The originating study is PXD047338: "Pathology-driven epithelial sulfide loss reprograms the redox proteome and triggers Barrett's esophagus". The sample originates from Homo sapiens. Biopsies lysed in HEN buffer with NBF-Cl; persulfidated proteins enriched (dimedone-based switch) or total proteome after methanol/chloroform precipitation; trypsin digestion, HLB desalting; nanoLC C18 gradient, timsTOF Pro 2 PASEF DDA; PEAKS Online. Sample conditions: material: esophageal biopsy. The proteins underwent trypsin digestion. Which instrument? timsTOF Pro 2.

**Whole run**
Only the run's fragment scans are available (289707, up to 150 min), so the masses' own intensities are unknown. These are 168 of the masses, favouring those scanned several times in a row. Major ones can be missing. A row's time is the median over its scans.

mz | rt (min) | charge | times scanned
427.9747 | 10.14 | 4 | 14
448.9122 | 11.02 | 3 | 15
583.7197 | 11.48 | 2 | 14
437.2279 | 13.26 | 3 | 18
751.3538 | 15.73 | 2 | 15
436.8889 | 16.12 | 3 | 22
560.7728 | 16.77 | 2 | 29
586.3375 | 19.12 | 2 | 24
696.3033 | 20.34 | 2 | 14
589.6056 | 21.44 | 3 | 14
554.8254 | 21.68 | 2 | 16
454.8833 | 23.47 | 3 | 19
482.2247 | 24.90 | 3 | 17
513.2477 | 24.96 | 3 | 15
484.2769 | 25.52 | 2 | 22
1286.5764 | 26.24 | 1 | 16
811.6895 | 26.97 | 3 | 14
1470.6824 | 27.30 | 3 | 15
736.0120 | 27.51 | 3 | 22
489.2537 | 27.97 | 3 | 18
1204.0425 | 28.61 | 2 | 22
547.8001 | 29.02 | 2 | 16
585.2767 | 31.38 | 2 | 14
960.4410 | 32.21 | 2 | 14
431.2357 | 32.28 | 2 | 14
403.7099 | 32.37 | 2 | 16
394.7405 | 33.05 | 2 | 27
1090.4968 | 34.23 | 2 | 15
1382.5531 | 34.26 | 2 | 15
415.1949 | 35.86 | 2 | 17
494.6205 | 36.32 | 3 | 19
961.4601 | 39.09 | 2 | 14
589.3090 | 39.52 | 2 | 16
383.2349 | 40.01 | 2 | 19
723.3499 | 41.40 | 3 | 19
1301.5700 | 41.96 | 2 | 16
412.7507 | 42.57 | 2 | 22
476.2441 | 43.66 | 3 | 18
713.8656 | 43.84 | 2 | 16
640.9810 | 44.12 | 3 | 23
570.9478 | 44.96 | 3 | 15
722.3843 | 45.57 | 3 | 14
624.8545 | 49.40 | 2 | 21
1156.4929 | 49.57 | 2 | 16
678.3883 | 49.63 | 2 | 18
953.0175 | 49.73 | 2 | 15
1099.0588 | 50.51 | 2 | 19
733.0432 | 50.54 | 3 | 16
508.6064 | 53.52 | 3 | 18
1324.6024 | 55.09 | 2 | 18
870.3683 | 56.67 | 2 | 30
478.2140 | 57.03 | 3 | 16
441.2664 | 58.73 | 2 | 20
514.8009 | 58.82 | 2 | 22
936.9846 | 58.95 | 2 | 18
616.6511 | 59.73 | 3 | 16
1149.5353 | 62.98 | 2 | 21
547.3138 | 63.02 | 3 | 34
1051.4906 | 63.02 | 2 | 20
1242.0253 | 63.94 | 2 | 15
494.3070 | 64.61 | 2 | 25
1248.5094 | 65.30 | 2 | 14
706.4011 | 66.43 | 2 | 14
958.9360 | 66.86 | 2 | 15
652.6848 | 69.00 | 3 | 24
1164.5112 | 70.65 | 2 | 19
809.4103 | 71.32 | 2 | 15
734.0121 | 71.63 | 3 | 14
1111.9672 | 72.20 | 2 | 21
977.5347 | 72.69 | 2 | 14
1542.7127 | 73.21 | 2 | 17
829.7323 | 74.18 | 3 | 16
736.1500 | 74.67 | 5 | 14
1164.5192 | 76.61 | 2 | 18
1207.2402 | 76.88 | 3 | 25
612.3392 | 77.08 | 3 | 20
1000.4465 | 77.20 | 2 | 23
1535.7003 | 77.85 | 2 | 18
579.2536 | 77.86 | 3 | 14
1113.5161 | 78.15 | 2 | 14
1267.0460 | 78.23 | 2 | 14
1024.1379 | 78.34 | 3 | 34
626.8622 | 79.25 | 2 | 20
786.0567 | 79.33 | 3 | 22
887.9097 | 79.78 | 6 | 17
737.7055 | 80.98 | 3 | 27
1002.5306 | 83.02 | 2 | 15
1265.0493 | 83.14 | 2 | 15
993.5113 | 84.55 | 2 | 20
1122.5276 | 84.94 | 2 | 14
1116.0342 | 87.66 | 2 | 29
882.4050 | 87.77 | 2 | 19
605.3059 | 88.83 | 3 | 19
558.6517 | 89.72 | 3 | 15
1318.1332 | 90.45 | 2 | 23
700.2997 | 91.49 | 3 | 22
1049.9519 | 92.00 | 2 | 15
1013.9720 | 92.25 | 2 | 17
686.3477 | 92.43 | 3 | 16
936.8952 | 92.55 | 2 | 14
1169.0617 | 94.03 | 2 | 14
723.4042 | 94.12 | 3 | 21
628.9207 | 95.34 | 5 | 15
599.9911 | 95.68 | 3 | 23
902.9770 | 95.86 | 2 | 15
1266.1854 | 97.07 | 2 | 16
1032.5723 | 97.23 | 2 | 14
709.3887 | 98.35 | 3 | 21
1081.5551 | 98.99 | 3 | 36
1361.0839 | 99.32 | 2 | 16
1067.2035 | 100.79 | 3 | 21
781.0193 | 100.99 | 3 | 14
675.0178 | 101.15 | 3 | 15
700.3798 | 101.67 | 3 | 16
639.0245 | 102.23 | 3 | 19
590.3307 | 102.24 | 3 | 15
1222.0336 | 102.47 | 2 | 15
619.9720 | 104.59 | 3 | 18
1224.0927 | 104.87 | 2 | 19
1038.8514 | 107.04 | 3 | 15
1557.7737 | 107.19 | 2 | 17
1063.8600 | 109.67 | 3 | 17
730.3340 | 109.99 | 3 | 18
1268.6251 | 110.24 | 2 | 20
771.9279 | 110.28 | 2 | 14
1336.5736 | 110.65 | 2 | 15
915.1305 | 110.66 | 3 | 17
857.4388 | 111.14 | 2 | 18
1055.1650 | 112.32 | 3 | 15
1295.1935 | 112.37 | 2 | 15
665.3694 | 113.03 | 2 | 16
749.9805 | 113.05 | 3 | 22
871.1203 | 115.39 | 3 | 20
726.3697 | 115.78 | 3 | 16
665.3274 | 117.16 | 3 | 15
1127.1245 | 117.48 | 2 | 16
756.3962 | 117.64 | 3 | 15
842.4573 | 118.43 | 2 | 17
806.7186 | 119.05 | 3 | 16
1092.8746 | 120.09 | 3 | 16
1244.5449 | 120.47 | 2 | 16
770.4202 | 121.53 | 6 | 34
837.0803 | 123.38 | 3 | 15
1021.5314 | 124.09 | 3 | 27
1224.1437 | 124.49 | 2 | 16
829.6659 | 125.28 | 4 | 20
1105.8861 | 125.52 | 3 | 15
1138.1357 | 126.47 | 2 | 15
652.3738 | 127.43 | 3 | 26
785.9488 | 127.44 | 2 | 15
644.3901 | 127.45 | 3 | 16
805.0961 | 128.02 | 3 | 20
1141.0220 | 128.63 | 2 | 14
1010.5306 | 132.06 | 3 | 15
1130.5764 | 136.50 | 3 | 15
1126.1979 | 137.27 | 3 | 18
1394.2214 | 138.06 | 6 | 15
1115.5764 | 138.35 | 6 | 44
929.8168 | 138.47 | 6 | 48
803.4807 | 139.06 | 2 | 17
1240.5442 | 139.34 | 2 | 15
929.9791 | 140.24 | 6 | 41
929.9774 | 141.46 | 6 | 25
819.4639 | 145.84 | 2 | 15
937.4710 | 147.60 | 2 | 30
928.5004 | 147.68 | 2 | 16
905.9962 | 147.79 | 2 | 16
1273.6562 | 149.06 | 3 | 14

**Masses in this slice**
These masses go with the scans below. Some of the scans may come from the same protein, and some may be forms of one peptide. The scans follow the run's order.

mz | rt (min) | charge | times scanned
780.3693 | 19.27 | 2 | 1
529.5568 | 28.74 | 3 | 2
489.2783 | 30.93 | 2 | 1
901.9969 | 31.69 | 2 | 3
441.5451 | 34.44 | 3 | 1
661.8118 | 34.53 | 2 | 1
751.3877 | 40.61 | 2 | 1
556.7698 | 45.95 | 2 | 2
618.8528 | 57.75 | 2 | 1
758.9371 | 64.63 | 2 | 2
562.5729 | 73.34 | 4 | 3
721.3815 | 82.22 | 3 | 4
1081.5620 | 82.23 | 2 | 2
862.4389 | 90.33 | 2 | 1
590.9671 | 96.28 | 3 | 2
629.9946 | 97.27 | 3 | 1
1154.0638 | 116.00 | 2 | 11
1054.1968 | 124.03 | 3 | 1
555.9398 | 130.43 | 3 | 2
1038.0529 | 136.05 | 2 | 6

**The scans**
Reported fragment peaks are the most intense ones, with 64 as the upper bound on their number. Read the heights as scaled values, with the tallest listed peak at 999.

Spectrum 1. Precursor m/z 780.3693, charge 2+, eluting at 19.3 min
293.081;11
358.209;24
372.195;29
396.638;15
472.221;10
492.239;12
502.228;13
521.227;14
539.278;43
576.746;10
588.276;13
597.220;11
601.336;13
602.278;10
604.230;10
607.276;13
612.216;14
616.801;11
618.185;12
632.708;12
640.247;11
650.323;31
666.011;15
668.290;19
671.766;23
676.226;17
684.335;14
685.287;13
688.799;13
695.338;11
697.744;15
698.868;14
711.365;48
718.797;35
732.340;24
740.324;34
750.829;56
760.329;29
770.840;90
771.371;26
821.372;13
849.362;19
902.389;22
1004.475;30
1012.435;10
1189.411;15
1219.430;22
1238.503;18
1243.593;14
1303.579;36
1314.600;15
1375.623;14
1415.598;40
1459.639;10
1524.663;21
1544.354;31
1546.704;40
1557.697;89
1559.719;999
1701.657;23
Ranking:
- GKADGGAEYATYQTK	90%
Ions assigned:
m/z 358.209: y3-18
m/z 372.195: b4
m/z 502.228: b11-18^2
m/z 539.278: y4
m/z 668.290: b8-18
m/z 711.365: y6
m/z 771.371: parent-18^2
m/z 821.372: a9
m/z 849.362: b9
m/z 902.389: b10-18
m/z 1303.579: y12
m/z 1559.719: parent

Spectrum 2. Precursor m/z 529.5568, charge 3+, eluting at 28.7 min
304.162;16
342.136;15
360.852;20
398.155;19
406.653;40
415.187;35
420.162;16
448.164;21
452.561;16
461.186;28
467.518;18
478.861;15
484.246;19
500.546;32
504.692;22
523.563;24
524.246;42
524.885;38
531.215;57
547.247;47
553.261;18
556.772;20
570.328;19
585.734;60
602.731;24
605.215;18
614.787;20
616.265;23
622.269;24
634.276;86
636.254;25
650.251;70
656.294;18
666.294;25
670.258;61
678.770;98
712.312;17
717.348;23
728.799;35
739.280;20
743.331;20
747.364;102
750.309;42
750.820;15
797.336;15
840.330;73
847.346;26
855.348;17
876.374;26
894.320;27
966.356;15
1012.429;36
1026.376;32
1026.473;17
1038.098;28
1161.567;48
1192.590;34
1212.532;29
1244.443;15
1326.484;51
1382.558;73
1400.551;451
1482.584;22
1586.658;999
Ranking: no peptide assigned

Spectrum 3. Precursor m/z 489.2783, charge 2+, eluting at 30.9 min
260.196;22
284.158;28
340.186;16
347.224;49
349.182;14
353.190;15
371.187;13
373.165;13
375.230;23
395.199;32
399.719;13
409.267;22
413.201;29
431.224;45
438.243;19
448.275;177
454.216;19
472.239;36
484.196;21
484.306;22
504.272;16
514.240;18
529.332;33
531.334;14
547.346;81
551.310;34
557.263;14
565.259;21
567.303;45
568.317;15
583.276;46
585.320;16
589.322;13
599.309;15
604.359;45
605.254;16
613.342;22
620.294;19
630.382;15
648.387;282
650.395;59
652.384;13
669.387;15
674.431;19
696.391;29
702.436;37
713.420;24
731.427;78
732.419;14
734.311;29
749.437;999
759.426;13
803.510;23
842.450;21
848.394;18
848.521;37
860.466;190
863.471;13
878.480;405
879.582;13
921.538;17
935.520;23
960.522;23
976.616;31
Ranking:
- VETTVTSLK	99%
Ions assigned:
m/z 260.196: y2
m/z 347.224: y3
m/z 375.230: y7^2
m/z 413.201: b4-18
m/z 431.224: y8-17^2
m/z 448.275: y4
m/z 529.332: y5-18
m/z 547.346: y5
m/z 630.382: y6-18
m/z 648.387: y6
m/z 731.427: y7-18
m/z 732.419: y7-17
m/z 749.437: y7
m/z 860.466: y8-18
m/z 878.480: y8

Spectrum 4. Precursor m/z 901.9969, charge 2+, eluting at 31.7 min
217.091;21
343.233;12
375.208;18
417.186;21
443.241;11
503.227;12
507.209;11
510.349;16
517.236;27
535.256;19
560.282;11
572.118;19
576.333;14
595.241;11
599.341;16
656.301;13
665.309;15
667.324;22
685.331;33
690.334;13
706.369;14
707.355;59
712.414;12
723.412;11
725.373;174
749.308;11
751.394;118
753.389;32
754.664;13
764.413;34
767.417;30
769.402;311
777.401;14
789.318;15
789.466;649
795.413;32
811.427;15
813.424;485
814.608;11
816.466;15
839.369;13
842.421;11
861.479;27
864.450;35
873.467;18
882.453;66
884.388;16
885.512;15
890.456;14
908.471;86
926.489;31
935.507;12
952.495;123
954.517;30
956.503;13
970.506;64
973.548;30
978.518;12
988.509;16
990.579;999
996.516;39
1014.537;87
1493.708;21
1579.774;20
Ranking:
- QSRLEQALKQAEVFR	60%
Ions assigned:
m/z 795.413: b7-18
m/z 813.424: b7
m/z 926.489: b8
m/z 973.548: y8-17
m/z 990.579: y8

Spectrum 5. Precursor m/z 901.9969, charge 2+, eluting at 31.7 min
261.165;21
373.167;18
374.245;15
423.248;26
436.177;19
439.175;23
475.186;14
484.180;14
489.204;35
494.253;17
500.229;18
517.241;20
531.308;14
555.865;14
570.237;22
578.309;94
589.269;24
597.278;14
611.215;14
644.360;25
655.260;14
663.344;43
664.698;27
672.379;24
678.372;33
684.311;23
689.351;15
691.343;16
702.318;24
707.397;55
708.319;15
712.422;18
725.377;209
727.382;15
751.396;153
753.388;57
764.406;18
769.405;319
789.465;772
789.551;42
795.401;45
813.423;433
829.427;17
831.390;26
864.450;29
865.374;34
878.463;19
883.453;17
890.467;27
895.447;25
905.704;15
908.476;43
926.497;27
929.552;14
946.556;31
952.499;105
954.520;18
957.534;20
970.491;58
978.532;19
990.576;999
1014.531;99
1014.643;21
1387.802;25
Ranking:
- QSRLEQALKQAEVFR	60%
Ions assigned:
m/z 531.308: y9^2
m/z 707.397: y12-18^2
m/z 795.401: b7-18
m/z 813.423: b7
m/z 926.497: b8
m/z 990.576: y8

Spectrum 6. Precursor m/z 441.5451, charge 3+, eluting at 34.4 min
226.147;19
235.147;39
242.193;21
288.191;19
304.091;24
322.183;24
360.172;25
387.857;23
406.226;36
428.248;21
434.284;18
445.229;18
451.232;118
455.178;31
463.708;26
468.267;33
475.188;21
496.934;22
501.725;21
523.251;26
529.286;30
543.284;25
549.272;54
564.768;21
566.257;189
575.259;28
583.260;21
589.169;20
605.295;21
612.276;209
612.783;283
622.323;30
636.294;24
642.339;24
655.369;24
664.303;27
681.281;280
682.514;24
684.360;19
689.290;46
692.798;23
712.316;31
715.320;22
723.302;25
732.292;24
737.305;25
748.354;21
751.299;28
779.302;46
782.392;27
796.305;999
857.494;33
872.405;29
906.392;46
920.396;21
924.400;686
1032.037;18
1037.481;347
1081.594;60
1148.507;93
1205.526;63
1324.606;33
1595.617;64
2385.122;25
Ranking:
- VGELKDDDFER	99%
Ions assigned:
m/z 428.248: internal-GELK
m/z 451.232: y3
m/z 501.725: b9-17^2
m/z 566.257: y4
m/z 575.259: y9-17^2
m/z 612.276: y10^2
m/z 612.783: y10^2 13C
m/z 642.339: b6
m/z 681.281: y5
m/z 796.305: y6
m/z 872.405: b8
m/z 906.392: y7-18
m/z 924.400: y7
m/z 1037.481: y8
m/z 1148.507: b10
m/z 1205.526: y10-18

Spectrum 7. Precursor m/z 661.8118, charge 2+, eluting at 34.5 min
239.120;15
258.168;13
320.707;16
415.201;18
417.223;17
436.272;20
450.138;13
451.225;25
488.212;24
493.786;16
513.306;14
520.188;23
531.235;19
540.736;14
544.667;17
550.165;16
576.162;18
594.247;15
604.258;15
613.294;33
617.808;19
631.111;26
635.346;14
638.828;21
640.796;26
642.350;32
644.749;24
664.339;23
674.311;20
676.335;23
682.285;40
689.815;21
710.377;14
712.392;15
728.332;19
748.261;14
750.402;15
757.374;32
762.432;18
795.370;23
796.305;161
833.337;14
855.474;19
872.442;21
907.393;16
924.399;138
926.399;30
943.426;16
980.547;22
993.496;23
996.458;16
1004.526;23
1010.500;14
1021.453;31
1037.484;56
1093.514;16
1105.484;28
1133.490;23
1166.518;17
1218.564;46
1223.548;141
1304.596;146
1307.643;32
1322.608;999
The same neutral mass as scan 6, in a different charge state and at about the same time. Shared peaks include that scan's b6, y3, y6, y7 and y8.
Ranking:
- VGELKDDDFER	99%
Ions assigned:
m/z 451.225: y3
m/z 642.350: b6
m/z 757.374: b7
m/z 796.305: y6
m/z 924.399: y7
m/z 1037.484: y8
m/z 1166.518: y9
m/z 1223.548: y10
m/z 1322.608: parent

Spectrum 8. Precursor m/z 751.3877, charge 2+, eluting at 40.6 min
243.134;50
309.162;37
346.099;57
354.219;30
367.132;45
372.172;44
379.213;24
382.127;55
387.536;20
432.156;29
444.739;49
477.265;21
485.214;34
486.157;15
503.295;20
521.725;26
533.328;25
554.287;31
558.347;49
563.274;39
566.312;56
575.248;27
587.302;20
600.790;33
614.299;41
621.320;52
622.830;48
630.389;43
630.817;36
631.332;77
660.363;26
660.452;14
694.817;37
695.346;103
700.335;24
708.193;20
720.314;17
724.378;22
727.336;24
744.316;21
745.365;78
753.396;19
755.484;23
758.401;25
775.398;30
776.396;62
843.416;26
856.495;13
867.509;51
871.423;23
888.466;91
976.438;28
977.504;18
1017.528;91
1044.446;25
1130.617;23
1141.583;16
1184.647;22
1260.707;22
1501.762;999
Ranking:
- LEELELDEQQKK	99%
Ions assigned:
m/z 243.134: b2
m/z 372.172: b3
m/z 444.739: y7^2
m/z 614.299: b5
m/z 621.320: y10-18^2
m/z 660.363: y5
m/z 775.398: y6
m/z 888.466: y7
m/z 1017.528: y8
m/z 1130.617: y9
m/z 1501.762: parent

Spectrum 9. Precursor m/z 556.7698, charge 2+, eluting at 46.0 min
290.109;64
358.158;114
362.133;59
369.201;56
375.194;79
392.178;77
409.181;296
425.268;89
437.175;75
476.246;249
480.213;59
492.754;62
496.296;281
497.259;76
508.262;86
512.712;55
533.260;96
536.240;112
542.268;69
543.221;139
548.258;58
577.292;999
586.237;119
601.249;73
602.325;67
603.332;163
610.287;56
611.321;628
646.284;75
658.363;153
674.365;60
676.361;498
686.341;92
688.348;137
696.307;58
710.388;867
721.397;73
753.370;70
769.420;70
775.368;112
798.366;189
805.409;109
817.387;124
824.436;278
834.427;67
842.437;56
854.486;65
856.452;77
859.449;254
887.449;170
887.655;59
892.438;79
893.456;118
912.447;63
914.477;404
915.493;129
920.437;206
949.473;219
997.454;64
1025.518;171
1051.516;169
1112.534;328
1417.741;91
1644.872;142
Ranking: unassigned

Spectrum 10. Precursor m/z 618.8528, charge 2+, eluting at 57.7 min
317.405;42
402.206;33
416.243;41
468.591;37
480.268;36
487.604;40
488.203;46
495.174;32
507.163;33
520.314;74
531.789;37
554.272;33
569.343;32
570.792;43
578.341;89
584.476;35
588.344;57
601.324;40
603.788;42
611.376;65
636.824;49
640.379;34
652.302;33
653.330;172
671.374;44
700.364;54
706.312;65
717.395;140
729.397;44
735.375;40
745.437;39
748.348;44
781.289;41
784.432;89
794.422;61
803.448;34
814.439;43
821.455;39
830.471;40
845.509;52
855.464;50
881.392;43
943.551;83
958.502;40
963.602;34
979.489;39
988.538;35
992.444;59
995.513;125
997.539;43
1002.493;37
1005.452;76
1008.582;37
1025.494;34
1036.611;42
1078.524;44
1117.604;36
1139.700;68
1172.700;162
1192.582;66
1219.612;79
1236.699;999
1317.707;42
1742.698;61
Ranking:
- KLSSW[+15.9949]VLLM[+15.9949]K	40%
Ions assigned:
m/z 416.243: b4
m/z 520.314: y4
m/z 700.364: b6-17
m/z 717.395: b6
m/z 821.455: y6
m/z 830.471: b7
m/z 943.551: b8
m/z 995.513: y8
m/z 1236.699: parent

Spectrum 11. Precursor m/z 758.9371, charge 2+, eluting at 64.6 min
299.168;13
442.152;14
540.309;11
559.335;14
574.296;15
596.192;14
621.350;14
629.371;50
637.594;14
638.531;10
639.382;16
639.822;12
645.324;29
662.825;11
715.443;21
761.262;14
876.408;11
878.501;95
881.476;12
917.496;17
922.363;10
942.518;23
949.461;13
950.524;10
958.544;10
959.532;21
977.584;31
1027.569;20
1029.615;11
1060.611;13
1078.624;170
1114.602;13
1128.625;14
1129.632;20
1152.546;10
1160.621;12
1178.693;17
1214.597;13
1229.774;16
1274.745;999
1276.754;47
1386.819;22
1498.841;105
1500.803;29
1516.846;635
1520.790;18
Ranking:
- EIPVTVYRPTLTK	99%
Ions assigned:
m/z 540.309: b5
m/z 559.335: y5
m/z 621.350: b6-18
m/z 629.371: y11-17^2
m/z 639.382: b6
m/z 715.443: y6
m/z 878.501: y7
m/z 958.544: b8
m/z 977.584: y8
m/z 1060.611: y9-18
m/z 1078.624: y9
m/z 1274.745: y11

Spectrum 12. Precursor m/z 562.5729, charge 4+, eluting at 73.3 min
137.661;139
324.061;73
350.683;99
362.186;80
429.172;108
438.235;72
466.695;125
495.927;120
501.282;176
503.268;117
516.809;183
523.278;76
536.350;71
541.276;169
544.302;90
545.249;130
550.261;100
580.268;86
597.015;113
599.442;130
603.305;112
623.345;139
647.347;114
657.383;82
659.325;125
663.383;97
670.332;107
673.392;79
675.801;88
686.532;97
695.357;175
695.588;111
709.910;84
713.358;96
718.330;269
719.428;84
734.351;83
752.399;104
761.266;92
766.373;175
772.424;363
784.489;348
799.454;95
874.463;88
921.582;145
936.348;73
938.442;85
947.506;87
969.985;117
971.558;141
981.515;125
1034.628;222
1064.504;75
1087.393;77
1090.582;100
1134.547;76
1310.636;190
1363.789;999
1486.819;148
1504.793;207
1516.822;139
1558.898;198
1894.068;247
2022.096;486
Ranking:
- LIKEGETITEVIHGEPIIKK	60%
Ions assigned:
m/z 673.392: y12-18^2
m/z 752.399: b14-17^2
m/z 784.489: y7
m/z 1034.628: y9
m/z 1363.789: y12

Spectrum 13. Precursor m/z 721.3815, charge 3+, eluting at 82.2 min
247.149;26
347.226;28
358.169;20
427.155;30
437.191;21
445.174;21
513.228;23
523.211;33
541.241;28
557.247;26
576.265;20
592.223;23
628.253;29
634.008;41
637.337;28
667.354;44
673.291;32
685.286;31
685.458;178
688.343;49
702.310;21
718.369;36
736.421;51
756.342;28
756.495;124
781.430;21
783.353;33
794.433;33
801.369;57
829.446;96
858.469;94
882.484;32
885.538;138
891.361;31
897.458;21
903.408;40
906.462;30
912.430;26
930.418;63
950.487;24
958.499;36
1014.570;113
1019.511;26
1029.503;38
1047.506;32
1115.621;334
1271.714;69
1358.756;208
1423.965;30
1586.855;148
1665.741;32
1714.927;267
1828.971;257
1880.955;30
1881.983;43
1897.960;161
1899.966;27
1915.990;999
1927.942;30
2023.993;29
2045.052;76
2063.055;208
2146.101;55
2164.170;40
Ranking:
- VFSNGADLSGVTEEAPLKLSK	99%
Ions assigned:
m/z 347.226: y3
m/z 673.291: b7-18
m/z 685.458: y6
m/z 736.421: y14^2
m/z 756.495: y7
m/z 829.446: y16^2
m/z 885.538: y8
m/z 906.462: y18-17^2
m/z 930.418: b10-18
m/z 958.499: y19^2
m/z 1014.570: y9
m/z 1019.511: a11
m/z 1029.503: b11-18
m/z 1047.506: b11
m/z 1115.621: y10
m/z 1271.714: y12
m/z 1358.756: y13
m/z 1586.855: y15
m/z 1714.927: y17
m/z 1828.971: y18
m/z 1897.960: y19-18
m/z 1915.990: y19
m/z 2045.052: y20-18
m/z 2063.055: y20

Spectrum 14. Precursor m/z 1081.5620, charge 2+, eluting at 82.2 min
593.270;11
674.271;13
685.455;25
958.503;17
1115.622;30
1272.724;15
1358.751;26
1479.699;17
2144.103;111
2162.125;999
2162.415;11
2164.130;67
Same neutral mass as scan 13, in a different charge state and at about the same time. Shared peaks include that scan's y6, y10, y13 and y19^2.
Ranking:
- VFSNGADLSGVTEEAPLKLSK	60%
Ions assigned:
m/z 674.271: b7-17
m/z 685.455: y6
m/z 958.503: y19^2
m/z 1115.622: y10
m/z 1358.751: y13
m/z 2162.125: parent

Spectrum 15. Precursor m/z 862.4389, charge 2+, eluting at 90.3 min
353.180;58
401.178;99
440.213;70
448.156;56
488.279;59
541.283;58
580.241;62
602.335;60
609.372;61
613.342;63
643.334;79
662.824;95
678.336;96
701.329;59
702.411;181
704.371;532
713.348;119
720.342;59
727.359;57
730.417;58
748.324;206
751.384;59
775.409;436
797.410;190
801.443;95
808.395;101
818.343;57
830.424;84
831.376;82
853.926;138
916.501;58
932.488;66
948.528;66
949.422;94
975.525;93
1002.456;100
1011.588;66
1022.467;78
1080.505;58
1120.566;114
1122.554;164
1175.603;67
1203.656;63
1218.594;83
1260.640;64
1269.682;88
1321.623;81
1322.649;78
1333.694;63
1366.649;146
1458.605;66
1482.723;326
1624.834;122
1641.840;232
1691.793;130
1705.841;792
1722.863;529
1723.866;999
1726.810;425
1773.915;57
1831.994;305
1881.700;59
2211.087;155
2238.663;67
Ranking:
- QLQSFGM[+15.9949]DVTLLEAR	90%
Ions assigned:
m/z 353.180: b3-17
m/z 440.213: b4-17
m/z 488.279: y4
m/z 702.411: y6
m/z 853.926: parent-17^2
m/z 916.501: y8
m/z 1022.467: b9
m/z 1120.566: y10
m/z 1218.594: b11-18
m/z 1482.723: y13
m/z 1723.866: parent

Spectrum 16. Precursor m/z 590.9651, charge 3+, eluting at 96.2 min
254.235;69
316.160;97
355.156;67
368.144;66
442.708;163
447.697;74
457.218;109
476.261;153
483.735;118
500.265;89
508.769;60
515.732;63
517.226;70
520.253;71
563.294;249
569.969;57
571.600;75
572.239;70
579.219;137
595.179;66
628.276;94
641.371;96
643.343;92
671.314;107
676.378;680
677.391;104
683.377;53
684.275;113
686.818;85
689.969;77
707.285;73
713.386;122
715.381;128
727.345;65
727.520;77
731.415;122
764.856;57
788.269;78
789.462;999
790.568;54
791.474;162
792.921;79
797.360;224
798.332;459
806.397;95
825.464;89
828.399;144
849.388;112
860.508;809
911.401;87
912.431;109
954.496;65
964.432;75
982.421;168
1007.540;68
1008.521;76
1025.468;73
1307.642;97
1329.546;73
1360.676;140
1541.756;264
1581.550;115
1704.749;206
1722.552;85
Ranking:
- N[+0.9840]GGLGHM[+15.9949]NIALLSDLTK	80%
Ions assigned:
m/z 447.697: b9-17^2
m/z 563.294: y5
m/z 676.378: y6
m/z 684.275: b7
m/z 789.462: y7
m/z 798.332: b8
m/z 860.508: y8
m/z 911.401: b9
m/z 964.432: b10-18

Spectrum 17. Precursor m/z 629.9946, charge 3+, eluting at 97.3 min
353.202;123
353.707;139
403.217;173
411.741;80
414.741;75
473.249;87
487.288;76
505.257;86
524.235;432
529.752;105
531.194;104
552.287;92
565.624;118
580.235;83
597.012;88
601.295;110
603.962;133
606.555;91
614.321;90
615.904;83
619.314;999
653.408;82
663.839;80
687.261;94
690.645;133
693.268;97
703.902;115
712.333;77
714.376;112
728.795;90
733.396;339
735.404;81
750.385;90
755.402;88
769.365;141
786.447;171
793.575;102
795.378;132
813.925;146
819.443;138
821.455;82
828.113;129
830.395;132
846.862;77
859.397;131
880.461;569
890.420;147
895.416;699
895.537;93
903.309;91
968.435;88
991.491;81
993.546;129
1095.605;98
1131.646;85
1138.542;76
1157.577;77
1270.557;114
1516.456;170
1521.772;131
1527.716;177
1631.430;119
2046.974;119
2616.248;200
Ranking:
- FNKPFVFLM[+31.9898]IEQNTK	40%
Ions assigned:
m/z 601.295: y5-18
m/z 714.376: y6-18
m/z 733.396: b6
m/z 813.925: y13^2
m/z 880.461: b7
m/z 895.416: y7
m/z 993.546: b8
m/z 1138.542: y9-17

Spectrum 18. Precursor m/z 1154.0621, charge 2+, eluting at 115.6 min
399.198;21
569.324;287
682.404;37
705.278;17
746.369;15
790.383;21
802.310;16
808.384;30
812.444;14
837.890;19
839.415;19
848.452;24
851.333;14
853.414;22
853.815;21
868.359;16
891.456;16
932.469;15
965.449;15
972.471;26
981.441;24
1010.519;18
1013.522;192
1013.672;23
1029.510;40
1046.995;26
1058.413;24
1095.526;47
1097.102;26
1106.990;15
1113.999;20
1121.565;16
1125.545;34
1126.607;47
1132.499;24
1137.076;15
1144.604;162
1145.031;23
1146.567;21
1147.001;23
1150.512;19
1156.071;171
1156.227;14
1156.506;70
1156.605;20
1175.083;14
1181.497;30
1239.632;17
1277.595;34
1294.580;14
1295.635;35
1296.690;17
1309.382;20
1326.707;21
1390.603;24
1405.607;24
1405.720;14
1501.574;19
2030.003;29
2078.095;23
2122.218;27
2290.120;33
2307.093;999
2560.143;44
Ranking:
- GTEAAGAM[+31.9898]FLEAIPM[+15.9949]SIPPEVK	35%
- GTEAAGAM[+31.9898]FLEAIP[+15.9949]MSIPPEVK	5%
The fragments leave the site open.
Ions assigned (first sequence):
m/z 569.324: y5
m/z 682.404: y6
m/z 868.359: b9
m/z 981.441: b10
m/z 1010.519: y19^2
m/z 1013.522: y9
m/z 1125.545: y21^2
m/z 1126.607: y10
m/z 1145.031: parent-18^2
m/z 1181.497: b12
m/z 1294.580: b13
m/z 1326.707: y12
m/z 2307.093: parent

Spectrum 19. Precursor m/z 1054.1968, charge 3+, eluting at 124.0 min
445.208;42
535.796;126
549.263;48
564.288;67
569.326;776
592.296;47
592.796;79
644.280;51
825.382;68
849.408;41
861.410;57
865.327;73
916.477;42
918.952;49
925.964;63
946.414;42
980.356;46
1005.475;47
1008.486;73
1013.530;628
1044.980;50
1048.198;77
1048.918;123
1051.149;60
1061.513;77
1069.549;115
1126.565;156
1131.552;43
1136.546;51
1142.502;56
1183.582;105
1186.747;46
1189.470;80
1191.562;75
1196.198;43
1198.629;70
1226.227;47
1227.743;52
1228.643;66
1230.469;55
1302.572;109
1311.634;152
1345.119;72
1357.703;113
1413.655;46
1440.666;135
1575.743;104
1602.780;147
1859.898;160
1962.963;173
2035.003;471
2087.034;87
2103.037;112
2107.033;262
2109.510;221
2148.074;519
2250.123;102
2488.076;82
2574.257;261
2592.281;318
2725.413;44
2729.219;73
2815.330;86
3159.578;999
Ranking:
- AVLTIDEKGTEAAGAM[+15.9949]FLEAIPM[+15.9949]SIPPEVK	60%
Ions assigned:
m/z 445.208: internal-IPM[+15.9949]S
m/z 569.326: y5
m/z 861.410: b17^2
m/z 916.477: y8
m/z 1013.530: y9
m/z 1048.198: parent-18^3
m/z 1228.643: b12
m/z 2035.003: b20
m/z 2148.074: b21
m/z 2574.257: b25-18
m/z 2592.281: b25

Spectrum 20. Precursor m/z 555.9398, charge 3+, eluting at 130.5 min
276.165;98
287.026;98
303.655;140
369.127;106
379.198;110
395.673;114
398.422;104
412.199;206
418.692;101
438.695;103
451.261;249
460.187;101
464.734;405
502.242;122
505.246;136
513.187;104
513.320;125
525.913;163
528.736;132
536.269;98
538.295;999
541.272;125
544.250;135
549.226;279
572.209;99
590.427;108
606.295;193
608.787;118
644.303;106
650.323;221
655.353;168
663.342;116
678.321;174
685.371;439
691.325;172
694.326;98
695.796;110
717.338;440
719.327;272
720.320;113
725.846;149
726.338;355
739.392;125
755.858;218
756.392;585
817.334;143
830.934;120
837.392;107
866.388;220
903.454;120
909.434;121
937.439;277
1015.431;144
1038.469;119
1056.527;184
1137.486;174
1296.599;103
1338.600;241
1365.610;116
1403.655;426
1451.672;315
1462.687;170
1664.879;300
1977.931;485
Ranking:
- ITPNLAEFAFSLYR plus an aluminium ion in place of three protons (+23.958 Da), site not determined	40%
Ions assigned:
m/z 451.261: y3
m/z 528.736: y8^2
m/z 538.295: y4
m/z 685.371: y5
m/z 717.338: y12-18^2
m/z 726.338: y12^2
m/z 756.392: y6
m/z 903.454: y7
m/z 1038.469: y8-18
m/z 1451.672: y12

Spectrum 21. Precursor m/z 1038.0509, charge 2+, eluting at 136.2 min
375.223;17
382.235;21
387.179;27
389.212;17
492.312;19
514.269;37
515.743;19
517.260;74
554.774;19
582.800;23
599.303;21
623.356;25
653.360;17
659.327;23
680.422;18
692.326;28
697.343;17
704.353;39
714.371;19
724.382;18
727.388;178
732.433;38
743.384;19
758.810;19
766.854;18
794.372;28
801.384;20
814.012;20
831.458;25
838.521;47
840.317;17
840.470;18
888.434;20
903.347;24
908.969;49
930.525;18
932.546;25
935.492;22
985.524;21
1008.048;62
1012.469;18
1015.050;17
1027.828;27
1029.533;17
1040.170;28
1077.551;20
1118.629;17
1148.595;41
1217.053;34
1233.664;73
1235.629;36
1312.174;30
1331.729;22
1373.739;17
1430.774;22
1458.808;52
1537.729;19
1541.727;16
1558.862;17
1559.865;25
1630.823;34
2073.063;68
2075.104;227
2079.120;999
Ranking:
- LEQFVSILM[+15.9949]ASIPLPDKAS	99%
Ions assigned:
m/z 517.260: y5
m/z 704.353: b6
m/z 727.388: y7
m/z 840.470: y8
m/z 930.525: b8
m/z 985.524: b18^2
m/z 1029.533: parent-17^2
m/z 1077.551: b9
m/z 1148.595: b10
m/z 1235.629: b11
m/z 1458.808: y14
m/z 1558.862: b14
m/z 1559.865: b14 13C
m/z 2075.104: parent

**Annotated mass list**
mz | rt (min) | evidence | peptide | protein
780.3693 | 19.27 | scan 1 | GKADGGAEYATYQTK | CD46 (or a close relative)
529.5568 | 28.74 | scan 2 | not assigned | -
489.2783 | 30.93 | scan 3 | VETTVTSLK | TPD52L1
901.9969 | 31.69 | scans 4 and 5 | QSRLEQALKQAEVFR (uncertain) | MACF1, if the peptide is right
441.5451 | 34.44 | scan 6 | VGELKDDDFER | MAP2K2
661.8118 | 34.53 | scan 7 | VGELKDDDFER | MAP2K2
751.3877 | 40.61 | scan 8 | LEELELDEQQKK | MAP2K2
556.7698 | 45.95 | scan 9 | not assigned | -
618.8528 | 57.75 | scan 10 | KLSSW[+15.9949]VLLM[+15.9949]K (only a guess) | SERPINA1, if the peptide is right
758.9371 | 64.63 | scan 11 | EIPVTVYRPTLTK | a variant or close relative of POSTN
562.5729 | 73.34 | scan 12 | LIKEGETITEVIHGEPIIKK (uncertain) | POSTN, if the peptide is right
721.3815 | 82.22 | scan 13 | VFSNGADLSGVTEEAPLKLSK | SERPINA1
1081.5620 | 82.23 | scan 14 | VFSNGADLSGVTEEAPLKLSK (uncertain) | SERPINA1, if the peptide is right
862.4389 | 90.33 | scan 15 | QLQSFGM[+15.9949]DVTLLEAR | KDM1A
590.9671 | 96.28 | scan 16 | N[+0.9840]GGLGHM[+15.9949]NIALLSDLTK (uncertain) | PRDX3, if the peptide is right
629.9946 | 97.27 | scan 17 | FNKPFVFLM[+31.9898]IEQNTK (only a guess) | SERPINA1, if the peptide is right
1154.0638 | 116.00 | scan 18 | GTEAAGAM[+31.9898]FLEAIPM[+15.9949]SIPPEVK (only a guess) | SERPINA1, if the peptide is right
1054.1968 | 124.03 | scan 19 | AVLTIDEKGTEAAGAM[+15.9949]FLEAIPM[+15.9949]SIPPEVK (uncertain) | SERPINA1, if the peptide is right
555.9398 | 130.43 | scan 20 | ITPNLAEFAFSLYR, carrying an aluminium ion in place of three protons (+23.958 Da) at an undetermined site (only a guess) | SERPINA1, if the peptide is right
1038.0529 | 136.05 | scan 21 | LEQFVSILM[+15.9949]ASIPLPDKAS | PNP

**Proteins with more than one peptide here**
- Scans 6, 7 and 8: 2 peptides of Dual specificity mitogen-activated protein kinase kinase 2 (MAP2K2, P36507). These scans cover residues 41-52 and 64-74 of its 400 residues.